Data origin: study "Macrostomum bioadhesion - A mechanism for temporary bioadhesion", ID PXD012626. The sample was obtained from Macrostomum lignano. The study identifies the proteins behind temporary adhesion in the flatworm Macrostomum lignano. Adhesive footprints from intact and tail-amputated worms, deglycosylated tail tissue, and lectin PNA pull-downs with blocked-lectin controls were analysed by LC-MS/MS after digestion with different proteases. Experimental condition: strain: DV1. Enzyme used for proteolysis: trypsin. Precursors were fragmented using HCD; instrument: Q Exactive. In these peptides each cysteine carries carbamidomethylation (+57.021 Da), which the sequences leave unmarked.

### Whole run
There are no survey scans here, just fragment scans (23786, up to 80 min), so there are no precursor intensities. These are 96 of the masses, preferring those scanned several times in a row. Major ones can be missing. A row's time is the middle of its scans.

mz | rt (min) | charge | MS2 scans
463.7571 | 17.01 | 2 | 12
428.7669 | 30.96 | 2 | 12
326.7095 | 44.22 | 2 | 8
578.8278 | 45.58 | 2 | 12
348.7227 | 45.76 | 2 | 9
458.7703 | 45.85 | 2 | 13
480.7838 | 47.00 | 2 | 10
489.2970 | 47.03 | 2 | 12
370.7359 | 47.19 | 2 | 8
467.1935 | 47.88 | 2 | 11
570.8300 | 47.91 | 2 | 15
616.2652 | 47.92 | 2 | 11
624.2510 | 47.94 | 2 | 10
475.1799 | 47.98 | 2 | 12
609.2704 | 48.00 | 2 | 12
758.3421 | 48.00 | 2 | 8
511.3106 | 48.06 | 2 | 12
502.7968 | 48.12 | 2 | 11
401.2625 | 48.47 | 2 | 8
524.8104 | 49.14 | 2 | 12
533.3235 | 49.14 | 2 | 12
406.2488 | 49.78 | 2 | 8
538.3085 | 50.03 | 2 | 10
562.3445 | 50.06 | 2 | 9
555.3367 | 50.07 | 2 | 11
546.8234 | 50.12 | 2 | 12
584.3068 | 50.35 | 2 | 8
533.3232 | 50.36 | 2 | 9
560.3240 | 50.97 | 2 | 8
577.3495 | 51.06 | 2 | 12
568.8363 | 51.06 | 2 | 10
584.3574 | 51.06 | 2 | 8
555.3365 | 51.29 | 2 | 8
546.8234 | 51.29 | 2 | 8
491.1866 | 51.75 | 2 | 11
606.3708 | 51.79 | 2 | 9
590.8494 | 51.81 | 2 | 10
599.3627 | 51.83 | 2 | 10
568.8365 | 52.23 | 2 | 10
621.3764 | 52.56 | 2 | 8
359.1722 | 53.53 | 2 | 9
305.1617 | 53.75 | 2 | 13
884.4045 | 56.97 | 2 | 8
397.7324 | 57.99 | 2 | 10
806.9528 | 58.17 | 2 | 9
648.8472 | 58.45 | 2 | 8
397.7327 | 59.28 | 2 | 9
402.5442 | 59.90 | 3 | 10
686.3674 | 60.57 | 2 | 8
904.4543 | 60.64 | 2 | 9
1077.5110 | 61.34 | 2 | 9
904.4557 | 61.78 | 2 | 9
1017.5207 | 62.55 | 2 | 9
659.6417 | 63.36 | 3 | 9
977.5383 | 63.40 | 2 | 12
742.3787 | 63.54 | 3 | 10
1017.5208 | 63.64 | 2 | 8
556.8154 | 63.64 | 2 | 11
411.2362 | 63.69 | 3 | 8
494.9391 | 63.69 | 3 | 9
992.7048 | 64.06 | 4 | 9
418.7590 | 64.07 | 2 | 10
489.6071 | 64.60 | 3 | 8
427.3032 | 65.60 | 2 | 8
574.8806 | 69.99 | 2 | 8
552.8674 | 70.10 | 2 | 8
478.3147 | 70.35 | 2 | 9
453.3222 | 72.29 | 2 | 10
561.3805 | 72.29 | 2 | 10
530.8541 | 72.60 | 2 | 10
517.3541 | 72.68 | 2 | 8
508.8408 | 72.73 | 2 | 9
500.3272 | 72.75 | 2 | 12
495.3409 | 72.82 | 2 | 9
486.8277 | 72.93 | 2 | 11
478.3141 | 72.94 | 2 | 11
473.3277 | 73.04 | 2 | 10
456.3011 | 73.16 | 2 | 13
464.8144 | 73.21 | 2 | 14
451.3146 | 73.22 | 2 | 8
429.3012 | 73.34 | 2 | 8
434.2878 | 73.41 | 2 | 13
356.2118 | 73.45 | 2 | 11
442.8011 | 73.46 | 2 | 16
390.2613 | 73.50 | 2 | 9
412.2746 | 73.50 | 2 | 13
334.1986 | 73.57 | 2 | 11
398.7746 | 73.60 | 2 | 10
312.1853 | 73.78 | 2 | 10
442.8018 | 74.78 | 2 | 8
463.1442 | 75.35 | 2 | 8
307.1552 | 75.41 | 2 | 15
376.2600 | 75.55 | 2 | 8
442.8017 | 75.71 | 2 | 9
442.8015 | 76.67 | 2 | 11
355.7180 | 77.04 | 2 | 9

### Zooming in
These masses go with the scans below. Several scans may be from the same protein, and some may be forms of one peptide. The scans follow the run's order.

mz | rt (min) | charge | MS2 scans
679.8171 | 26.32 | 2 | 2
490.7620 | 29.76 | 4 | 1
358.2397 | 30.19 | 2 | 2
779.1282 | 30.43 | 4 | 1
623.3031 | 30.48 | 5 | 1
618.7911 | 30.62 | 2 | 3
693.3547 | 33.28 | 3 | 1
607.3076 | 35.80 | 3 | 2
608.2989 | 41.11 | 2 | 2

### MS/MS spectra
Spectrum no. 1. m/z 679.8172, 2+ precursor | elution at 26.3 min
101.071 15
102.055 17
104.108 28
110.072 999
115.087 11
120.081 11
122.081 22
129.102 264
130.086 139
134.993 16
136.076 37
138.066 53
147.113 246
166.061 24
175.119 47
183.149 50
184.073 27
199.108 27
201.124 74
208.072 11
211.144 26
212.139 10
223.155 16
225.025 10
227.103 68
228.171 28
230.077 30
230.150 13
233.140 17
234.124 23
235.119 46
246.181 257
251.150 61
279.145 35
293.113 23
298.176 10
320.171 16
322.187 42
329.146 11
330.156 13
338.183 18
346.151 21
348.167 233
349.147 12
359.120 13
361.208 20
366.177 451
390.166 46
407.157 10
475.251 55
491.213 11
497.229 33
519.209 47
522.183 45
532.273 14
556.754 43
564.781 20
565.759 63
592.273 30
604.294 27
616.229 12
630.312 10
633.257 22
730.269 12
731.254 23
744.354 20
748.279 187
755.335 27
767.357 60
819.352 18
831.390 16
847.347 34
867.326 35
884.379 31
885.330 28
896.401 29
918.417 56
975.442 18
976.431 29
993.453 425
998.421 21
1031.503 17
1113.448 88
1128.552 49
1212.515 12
Likeliest peptide: DLHPEYENDVK
Estimated probability: 99%
From: Reticulocalbin-3 (A0A1I8IIN6)
Explained peaks:
  102.055 imm E
  110.072 imm H
  129.102 y1-18
  130.086 y1-17
  136.076 imm Y
  147.113 y1
  199.108 internal-PE-28
  201.124 a2
  223.155 internal-LH-28
  227.103 internal-PE
  228.171 y2-18
  230.077 internal-ND
  235.119 internal-HP
  246.181 y2
  251.150 internal-LH
  293.113 internal-EY
  329.146 internal-NDV
  338.183 a3
  348.167 b3-18
  359.120 internal-END
  361.208 y3
  366.177 b3
  390.166 internal-PEY
  407.157 internal-YEN
  475.251 y4
  497.229 y8^2
  519.209 internal-PEYE
  522.183 internal-YEND
  556.754 y9-18^2
  565.759 y9^2
  592.273 b5
  604.294 y5
  748.279 internal-PEYEND
  755.335 b6
  767.357 y6
  884.379 b7
  896.401 y7
  975.442 y8-18
  976.431 y8-17
  993.453 y8
  998.421 b8
  1113.448 b9
  1212.515 b10

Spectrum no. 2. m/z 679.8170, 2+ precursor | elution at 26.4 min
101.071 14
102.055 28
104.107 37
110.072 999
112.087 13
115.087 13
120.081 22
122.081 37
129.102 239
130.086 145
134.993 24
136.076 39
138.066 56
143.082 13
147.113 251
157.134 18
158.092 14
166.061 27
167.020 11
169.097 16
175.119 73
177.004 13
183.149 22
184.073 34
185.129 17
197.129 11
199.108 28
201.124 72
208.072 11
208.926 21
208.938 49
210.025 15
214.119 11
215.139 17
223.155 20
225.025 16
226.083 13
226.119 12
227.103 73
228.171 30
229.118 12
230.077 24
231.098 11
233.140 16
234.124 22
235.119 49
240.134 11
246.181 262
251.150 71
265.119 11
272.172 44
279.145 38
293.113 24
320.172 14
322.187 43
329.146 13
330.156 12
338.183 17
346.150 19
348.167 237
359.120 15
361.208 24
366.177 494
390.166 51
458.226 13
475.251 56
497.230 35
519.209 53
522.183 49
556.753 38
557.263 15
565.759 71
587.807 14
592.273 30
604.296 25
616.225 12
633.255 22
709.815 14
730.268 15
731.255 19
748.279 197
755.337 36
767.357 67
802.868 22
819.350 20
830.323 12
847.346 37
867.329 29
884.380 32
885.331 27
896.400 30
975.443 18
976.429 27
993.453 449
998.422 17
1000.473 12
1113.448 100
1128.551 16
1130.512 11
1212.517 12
Same precursor as scan 1 and at about the same time. Shared peaks include scan 1's y3, y4, y5, y6, y7, y8, y8^2 and y9^2.
Likeliest peptide: DLHPEYENDVK
Estimated probability: 99%
From: Reticulocalbin-3 (A0A1I8IIN6)
Explained peaks:
  102.055 imm E
  110.072 imm H
  129.102 y1-18
  130.086 y1-17
  136.076 imm Y
  147.113 y1
  199.108 internal-PE-28
  201.124 a2
  223.155 internal-LH-28
  227.103 internal-PE
  228.171 y2-18
  229.118 b2
  230.077 internal-ND
  235.119 internal-HP
  246.181 y2
  251.150 internal-LH
  265.119 internal-EY-28
  293.113 internal-EY
  329.146 internal-NDV
  338.183 a3
  348.167 b3-18
  359.120 internal-END
  361.208 y3
  366.177 b3
  390.166 internal-PEY
  458.226 y4-17
  475.251 y4
  497.230 y8^2
  519.209 internal-PEYE
  522.183 internal-YEND
  556.753 y9-18^2
  565.759 y9^2
  592.273 b5
  604.296 y5
  633.255 internal-PEYEN
  748.279 internal-PEYEND
  755.337 b6
  767.357 y6
  884.380 b7
  896.400 y7
  975.443 y8-18
  976.429 y8-17
  993.453 y8
  998.422 b8
  1113.448 b9
  1130.512 y9
  1212.517 b10

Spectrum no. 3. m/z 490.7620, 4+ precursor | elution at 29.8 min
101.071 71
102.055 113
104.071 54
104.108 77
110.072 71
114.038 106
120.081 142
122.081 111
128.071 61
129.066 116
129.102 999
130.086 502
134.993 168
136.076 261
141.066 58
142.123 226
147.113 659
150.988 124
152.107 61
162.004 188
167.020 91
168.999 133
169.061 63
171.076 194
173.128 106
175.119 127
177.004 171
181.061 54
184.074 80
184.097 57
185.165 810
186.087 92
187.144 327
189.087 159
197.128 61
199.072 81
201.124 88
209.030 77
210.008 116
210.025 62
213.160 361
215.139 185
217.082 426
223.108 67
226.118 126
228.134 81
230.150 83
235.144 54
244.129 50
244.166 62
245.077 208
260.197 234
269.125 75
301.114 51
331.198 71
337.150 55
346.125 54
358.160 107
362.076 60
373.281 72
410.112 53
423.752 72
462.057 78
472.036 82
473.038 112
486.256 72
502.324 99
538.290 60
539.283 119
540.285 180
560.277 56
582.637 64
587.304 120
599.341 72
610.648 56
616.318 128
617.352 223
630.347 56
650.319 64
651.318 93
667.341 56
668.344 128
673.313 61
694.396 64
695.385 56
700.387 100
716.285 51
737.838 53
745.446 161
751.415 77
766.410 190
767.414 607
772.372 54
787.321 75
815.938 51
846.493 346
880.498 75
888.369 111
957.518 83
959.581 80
Likeliest peptide: ITDENKDNALTKDEILK
Estimated probability: 99%
From: Reticulocalbin-3 (A0A1I8IIN6)
Explained peaks:
  102.055 imm E
  129.102 y1-18
  130.086 y1-17
  147.113 y1
  187.144 y3^2
  197.128 b2-18
  215.139 b2
  260.197 y2
  301.114 internal-DNA
  346.125 internal-TDE
  358.160 internal-DEI
  373.281 y3
  423.752 y7^2
  486.256 parent-18^4
  502.324 y4
  582.637 y15^3
  599.341 y5-18
  616.318 y16^3
  617.352 y5
  630.347 y11^2
  694.396 y12^2
  745.446 y6
  751.415 y13^2
  815.938 y14^2
  846.493 y7
  959.581 y8

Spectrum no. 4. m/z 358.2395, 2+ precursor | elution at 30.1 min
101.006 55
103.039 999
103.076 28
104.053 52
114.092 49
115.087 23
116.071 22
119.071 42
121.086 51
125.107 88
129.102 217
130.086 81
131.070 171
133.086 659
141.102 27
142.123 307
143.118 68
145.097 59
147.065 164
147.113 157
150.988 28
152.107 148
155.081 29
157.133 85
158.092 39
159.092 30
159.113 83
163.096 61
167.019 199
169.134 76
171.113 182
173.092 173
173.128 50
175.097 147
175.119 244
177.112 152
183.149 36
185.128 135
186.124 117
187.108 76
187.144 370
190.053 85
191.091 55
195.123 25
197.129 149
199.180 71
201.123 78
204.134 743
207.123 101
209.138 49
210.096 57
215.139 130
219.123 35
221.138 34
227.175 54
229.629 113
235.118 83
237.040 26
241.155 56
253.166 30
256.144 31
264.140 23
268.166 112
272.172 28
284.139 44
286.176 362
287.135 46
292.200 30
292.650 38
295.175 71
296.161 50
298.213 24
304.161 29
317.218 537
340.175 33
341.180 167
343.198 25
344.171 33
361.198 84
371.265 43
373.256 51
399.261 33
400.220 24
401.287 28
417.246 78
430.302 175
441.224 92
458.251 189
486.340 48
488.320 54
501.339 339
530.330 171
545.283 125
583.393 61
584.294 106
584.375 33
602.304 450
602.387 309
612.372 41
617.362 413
Likeliest peptide: LTALIGK
Estimated probability: 99%
From: Reticulocalbin-3 (A0A1I8IIN6)
Explained peaks:
  129.102 y1-18
  130.086 y1-17
  147.113 y1
  186.124 y2-18
  187.108 y2-17
  187.144 a2
  197.129 b2-18
  204.134 y2
  215.139 b2
  268.166 b3-18
  286.176 b3
  298.213 internal-ALI
  317.218 y3
  371.265 a4
  399.261 b4
  430.302 y4
  501.339 y5
  584.375 y6-18
  602.387 y6

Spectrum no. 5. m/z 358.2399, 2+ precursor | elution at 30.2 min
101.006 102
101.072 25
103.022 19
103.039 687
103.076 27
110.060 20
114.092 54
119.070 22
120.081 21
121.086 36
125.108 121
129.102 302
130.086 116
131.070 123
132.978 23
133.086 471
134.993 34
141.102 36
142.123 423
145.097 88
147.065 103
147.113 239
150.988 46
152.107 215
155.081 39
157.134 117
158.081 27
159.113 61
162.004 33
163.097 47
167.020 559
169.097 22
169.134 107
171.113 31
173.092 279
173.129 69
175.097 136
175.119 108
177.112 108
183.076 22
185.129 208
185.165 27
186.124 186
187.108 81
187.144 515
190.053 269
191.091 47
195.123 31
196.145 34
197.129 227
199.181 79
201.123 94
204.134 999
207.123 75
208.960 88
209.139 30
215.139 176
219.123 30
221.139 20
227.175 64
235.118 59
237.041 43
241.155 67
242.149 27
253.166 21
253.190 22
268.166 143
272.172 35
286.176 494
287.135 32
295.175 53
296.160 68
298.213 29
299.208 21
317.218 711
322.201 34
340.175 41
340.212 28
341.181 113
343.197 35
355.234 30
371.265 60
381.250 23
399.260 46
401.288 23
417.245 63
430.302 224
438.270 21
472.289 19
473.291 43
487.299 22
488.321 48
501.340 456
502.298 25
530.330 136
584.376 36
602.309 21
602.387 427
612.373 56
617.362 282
Same precursor as scan 4 and at about the same time. Shared peaks include scan 4's b3, b4, y1, y2, y3, y4, y5 and y6.
Likeliest peptide: LTALIGK
Estimated probability: 99%
From: Reticulocalbin-3 (A0A1I8IIN6)
Explained peaks:
  129.102 y1-18
  130.086 y1-17
  147.113 y1
  186.124 y2-18
  187.108 y2-17
  187.144 a2
  197.129 b2-18
  204.134 y2
  215.139 b2
  268.166 b3-18
  286.176 b3
  298.213 internal-ALI
  299.208 y3-18
  317.218 y3
  355.234 internal-ALIG
  371.265 a4
  381.250 b4-18
  399.260 b4
  430.302 y4
  501.340 y5
  584.376 y6-18
  602.387 y6

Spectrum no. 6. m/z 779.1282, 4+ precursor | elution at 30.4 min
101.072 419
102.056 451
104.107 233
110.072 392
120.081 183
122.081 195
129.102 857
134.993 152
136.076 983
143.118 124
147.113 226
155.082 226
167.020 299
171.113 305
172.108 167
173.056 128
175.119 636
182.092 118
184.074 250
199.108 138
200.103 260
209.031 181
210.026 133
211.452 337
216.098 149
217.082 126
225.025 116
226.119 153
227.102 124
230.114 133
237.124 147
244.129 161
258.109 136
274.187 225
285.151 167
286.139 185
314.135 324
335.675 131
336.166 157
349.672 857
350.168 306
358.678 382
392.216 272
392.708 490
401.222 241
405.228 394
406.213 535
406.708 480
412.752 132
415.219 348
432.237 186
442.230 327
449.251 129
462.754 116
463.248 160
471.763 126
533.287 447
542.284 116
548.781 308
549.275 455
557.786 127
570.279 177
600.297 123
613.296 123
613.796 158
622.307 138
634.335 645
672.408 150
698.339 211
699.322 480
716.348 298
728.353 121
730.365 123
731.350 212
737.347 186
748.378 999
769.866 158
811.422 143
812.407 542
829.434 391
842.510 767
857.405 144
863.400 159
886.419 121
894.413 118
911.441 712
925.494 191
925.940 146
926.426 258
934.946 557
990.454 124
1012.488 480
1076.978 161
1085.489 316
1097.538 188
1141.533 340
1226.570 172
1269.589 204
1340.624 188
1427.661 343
Likeliest peptide: QAIHHEIIGDEPTDKSAQETYNTQMVR via the M+2 peak
Estimated probability: 99%
From: Reticulocalbin-3 (A0A1I8IIN6)
Explained peaks:
  101.072 a1
  102.056 imm E
  110.072 imm H
  136.076 imm Y
  143.118 internal-IG-28
  171.113 internal-IG
  172.108 a2
  173.056 internal-GD
  175.119 y1
  182.092 b2-18
  199.108 internal-PT
  200.103 b2
  216.098 internal-NT
  217.082 internal-TD
  227.102 internal-EP
  230.114 internal-TQ
  244.129 internal-DK
  258.109 internal-QE
  274.187 y2
  285.151 b5-18^2
  286.139 internal-IGD
  314.135 internal-PTD
  349.672 b6-18^2
  350.168 b6-17^2
  358.678 b6^2
  405.228 y3
  406.213 b7-18^2
  406.708 b7-17^2
  415.219 b7^2
  432.237 b4-18
  442.230 internal-PTDK
  462.754 b8-18^2
  463.248 b8-17^2
  471.763 b8^2
  533.287 y4
  548.781 b10-18^2
  549.275 b10-17^2
  557.786 b10^2
  570.279 b5-17
  600.297 internal-PTDKSA
  613.296 b11-18^2
  613.796 b11-17^2
  622.307 b11^2
  634.335 y5
  698.339 b6-18
  699.322 b6-17
  716.348 b6
  730.365 y6-18
  731.350 y6-17
  748.378 y6
  769.866 b14-18^2
  811.422 b7-18
  812.407 b7-17
  829.434 b7
  894.413 y7-17
  911.441 y7
  925.494 b8-17
  925.940 y16-18^2
  926.426 y16-17^2
  934.946 y16^2
  990.454 y17-18^2
  1012.488 y8
  1076.978 y19-17^2
  1085.489 y19^2
  1097.538 b10-17
  1141.533 y9
  1226.570 b11-17
  1269.589 y10
  1340.624 y11
  1427.661 y12

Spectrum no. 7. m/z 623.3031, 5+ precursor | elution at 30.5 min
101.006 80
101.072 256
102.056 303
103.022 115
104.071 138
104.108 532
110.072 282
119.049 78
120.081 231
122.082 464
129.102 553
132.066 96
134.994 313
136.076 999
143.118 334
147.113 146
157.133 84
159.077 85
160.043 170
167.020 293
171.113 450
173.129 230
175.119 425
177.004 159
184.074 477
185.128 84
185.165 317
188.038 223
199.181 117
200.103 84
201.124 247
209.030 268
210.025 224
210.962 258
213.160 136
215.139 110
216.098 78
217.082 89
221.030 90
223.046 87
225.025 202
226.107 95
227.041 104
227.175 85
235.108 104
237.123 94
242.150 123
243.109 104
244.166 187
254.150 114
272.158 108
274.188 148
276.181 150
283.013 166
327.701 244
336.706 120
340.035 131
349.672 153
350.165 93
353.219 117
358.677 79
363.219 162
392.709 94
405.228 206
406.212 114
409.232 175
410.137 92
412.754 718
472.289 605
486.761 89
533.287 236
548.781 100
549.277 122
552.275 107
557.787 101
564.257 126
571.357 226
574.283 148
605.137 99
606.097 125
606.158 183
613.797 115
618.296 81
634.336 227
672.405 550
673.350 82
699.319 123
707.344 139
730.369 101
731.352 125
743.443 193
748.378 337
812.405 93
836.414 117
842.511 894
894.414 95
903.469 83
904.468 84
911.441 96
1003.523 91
Likeliest peptide: QAIHHEIIGDEPTDKSAQETYNTQMVR via the M+1 peak
Estimated probability: 90%
From: Reticulocalbin-3 (A0A1I8IIN6)
Explained peaks:
  101.072 a1
  102.056 imm E
  110.072 imm H
  136.076 imm Y
  175.119 y1
  200.103 b2
  274.188 y2
  349.672 b6-18^2
  350.165 b6-17^2
  358.677 b6^2
  405.228 y3
  406.212 b7-18^2
  533.287 y4
  548.781 b10-18^2
  549.277 b10-17^2
  557.787 b10^2
  613.797 b11-17^2
  634.336 y5
  699.319 b6-17
  730.369 y6-18
  731.352 y6-17
  748.378 y6
  812.405 b7-17
  894.414 y7-17
  911.441 y7

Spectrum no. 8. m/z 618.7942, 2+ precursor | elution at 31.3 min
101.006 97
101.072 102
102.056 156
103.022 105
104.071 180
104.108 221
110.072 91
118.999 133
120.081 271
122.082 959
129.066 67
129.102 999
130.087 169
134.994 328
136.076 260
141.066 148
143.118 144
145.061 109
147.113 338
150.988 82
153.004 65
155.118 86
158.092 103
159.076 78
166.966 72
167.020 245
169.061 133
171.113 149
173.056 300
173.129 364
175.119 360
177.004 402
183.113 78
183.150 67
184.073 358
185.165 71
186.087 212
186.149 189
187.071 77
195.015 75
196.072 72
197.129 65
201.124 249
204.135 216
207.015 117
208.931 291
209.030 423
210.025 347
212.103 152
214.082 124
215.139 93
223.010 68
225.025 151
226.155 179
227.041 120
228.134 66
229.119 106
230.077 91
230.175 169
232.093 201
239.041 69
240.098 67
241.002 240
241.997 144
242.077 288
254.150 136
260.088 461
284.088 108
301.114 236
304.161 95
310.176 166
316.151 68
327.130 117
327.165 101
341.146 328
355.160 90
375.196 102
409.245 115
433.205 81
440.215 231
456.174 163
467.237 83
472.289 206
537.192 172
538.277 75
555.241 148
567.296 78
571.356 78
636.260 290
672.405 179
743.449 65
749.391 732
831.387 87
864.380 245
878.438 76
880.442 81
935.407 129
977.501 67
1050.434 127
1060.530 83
Likeliest peptide: DGSLDPNEVYK
Estimated probability: 99%
From: Reticulocalbin-3 (A0A1I8IIN6)
Explained peaks:
  102.056 imm E
  129.102 y1-18
  130.087 y1-17
  136.076 imm Y
  145.061 a2
  147.113 y1
  173.056 b2
  232.093 a3
  242.077 b3-18
  260.088 b3
  310.176 y2
  355.160 b4-18
  375.196 y6^2
  409.245 y3
  749.391 y6
  977.501 y8

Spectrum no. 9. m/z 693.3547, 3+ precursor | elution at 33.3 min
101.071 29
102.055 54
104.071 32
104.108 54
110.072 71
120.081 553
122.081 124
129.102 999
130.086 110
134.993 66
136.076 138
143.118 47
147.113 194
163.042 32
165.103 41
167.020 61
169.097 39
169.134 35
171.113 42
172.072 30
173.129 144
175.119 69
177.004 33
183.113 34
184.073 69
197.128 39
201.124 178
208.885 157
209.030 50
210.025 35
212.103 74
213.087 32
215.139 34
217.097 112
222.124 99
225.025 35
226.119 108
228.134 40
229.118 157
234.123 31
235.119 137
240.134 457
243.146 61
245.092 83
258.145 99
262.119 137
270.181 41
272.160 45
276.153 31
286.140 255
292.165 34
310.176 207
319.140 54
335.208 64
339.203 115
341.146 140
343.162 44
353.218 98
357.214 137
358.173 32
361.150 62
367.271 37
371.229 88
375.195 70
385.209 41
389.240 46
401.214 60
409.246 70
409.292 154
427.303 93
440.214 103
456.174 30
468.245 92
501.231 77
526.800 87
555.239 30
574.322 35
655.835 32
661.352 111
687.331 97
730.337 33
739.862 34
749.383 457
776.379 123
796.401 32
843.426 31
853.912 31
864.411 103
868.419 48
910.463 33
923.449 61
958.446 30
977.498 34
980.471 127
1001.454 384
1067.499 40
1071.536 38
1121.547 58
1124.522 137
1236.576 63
Likeliest peptide: EKLDINKDGSLDPNEVYK via the M+1 peak
Estimated probability: 99%
From: Reticulocalbin-3 (A0A1I8IIN6)
Explained peaks:
  102.055 a1
  129.102 y1-18
  130.086 y1-17
  136.076 imm Y
  147.113 y1
  235.119 b4-17^2
  240.134 b2-18
  258.145 b2
  292.165 y2-18
  310.176 y2
  341.146 internal-PNE
  343.162 internal-DIN
  353.218 b3-18
  357.214 internal-KLD
  358.173 internal-NKD
  371.229 b3
  375.195 y6^2
  409.246 y3
  440.214 internal-LDPN
  456.174 internal-DPNE
  468.245 b4-18
  655.835 b12-18^2
  739.862 y13^2
  749.383 y6
  796.401 y14^2
  853.912 y15^2
  864.411 y7
  910.463 y16^2
  977.498 y8
  1121.547 y10
  1236.576 y11

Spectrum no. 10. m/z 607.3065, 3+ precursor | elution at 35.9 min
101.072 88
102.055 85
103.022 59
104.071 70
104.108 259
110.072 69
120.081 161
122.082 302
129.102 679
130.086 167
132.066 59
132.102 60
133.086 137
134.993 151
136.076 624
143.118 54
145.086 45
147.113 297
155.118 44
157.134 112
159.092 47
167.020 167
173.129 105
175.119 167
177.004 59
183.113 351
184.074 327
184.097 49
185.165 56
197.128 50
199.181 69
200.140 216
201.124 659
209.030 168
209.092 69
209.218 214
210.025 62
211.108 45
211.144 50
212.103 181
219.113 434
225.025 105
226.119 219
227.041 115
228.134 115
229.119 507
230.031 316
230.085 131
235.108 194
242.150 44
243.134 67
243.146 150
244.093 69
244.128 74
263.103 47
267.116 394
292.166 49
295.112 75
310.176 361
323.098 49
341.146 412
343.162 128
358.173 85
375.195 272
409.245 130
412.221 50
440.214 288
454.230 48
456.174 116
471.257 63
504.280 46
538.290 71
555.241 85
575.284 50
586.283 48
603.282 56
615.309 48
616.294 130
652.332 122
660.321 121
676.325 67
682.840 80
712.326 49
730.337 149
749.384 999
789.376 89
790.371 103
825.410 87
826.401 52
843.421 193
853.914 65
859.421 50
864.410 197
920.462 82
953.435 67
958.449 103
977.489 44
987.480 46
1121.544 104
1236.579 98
Relative to scan 8, the neutral mass is about 583.32 Da heavier. Shared peaks include that scan's y1, y2, y3, y6, y6^2 and y8. Moved by the same mass: scan 8's b3 to 843.421 (b8 here).
Likeliest peptide: LDINKDGSLDPNEVYK
Estimated probability: 99%
From: Reticulocalbin-3 (A0A1I8IIN6)
Explained peaks:
  102.055 imm E
  129.102 y1-18
  130.086 y1-17
  136.076 imm Y
  147.113 y1
  201.124 a2
  211.108 b2-18
  229.119 b2
  292.166 y2-18
  310.176 y2
  341.146 internal-PNE
  343.162 internal-DIN
  358.173 internal-NKD
  375.195 y6^2
  409.245 y3
  440.214 internal-LDPN
  456.174 internal-DPNE
  471.257 internal-DINK
  538.290 y4
  603.282 internal-PNEVY
  652.332 y5
  682.840 y12^2
  749.384 y6
  825.410 b8-18
  826.401 b8-17
  843.421 b8
  853.914 y15^2
  864.410 y7
  977.489 y8
  1121.544 y10
  1236.579 y11

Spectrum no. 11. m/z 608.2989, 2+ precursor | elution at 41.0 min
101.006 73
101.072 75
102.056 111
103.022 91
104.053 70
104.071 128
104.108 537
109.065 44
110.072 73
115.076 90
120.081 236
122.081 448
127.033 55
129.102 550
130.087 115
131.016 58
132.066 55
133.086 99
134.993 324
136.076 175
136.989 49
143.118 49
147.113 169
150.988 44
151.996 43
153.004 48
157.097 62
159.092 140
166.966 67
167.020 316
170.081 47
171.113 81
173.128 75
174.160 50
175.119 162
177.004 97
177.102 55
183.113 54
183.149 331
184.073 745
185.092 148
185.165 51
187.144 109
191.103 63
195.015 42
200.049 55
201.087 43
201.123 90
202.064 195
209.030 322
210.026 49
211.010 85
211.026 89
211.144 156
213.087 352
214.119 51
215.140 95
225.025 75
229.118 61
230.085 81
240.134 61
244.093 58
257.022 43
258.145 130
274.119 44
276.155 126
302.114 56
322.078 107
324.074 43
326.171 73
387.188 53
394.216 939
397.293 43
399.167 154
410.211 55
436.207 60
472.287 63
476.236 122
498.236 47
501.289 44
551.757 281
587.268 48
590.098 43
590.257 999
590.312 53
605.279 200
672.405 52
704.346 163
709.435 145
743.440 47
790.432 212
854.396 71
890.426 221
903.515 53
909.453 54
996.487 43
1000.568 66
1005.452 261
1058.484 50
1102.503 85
Likeliest peptide: LPDWVEAEEK
Estimated probability: 99%
From: Reticulocalbin-3 (A0A1I8IIN6)
Explained peaks:
  102.056 imm E
  129.102 y1-18
  130.087 y1-17
  147.113 y1
  159.092 imm W
  183.149 a2
  211.144 b2
  258.145 y2-18
  276.155 y2
  326.171 b3
  387.188 y3-18
  476.236 y4
  551.757 y9^2
  587.268 y5-18
  605.279 y5
  704.346 y6
  890.426 y7
  1005.452 y8
  1102.503 y9
Apparently also in the isolation window: ITPLSLTVQDK (2+, m/z 607.85): b2 215.140, y5 590.312, y7 790.432, y8 903.515, y9 1000.568

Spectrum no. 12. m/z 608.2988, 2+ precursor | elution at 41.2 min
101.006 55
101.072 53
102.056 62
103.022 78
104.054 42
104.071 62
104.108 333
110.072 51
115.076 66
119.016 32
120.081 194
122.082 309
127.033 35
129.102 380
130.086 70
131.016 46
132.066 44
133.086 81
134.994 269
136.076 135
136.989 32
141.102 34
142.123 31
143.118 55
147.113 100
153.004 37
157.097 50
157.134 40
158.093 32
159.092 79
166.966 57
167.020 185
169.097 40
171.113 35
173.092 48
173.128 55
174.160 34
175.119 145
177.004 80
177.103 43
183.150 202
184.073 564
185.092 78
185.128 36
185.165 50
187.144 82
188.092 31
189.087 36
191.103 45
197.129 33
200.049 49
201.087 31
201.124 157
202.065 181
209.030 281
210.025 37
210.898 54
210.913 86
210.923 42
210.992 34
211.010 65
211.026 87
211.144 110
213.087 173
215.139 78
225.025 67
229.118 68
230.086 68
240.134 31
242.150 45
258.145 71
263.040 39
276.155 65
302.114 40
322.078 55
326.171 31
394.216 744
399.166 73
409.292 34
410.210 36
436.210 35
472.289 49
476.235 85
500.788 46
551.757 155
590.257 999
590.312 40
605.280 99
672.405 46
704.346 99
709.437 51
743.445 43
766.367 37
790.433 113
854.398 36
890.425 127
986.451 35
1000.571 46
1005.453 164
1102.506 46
Same precursor as scan 11 and at about the same time. Recurring here: that scan's y2, y4, y5, y6, y7, y8, y9 and y9^2.
Likeliest peptide: LPDWVEAEEK
Estimated probability: 90%
From: Reticulocalbin-3 (A0A1I8IIN6)
Explained peaks:
  102.056 imm E
  129.102 y1-18
  130.086 y1-17
  147.113 y1
  159.092 imm W
  183.150 a2
  211.144 b2
  258.145 y2-18
  276.155 y2
  326.171 b3
  476.235 y4
  551.757 y9^2
  605.280 y5
  704.346 y6
  890.425 y7
  1005.453 y8
  1102.506 y9

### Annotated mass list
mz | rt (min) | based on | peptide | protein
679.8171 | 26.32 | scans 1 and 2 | DLHPEYENDVK | Reticulocalbin-3 (A0A1I8IIN6)
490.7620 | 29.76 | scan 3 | ITDENKDNALTKDEILK | Reticulocalbin-3 (A0A1I8IIN6)
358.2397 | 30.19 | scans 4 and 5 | LTALIGK | Reticulocalbin-3 (A0A1I8IIN6)
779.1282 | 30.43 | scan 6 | QAIHHEIIGDEPTDKSAQETYNTQMVR via the M+2 peak | Reticulocalbin-3 (A0A1I8IIN6)
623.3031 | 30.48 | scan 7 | QAIHHEIIGDEPTDKSAQETYNTQMVR via the M+1 peak | Reticulocalbin-3 (A0A1I8IIN6)
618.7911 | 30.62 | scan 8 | DGSLDPNEVYK | Reticulocalbin-3 (A0A1I8IIN6)
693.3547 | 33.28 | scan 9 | EKLDINKDGSLDPNEVYK via the M+1 peak | Reticulocalbin-3 (A0A1I8IIN6)
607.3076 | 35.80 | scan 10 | LDINKDGSLDPNEVYK | Reticulocalbin-3 (A0A1I8IIN6)
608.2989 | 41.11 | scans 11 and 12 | LPDWVEAEEK | Reticulocalbin-3 (A0A1I8IIN6)

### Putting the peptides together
- Scans 1, 2, 3, 4, 5, 6, 7, 8, 9, 10, 11 and 12: 8 peptides of Reticulocalbin-3 (A0A1I8IIN6). These scans cover residues 133-139, 196-222, 283-293, 298-307, 311-328 and 348-364 of its 386 residues.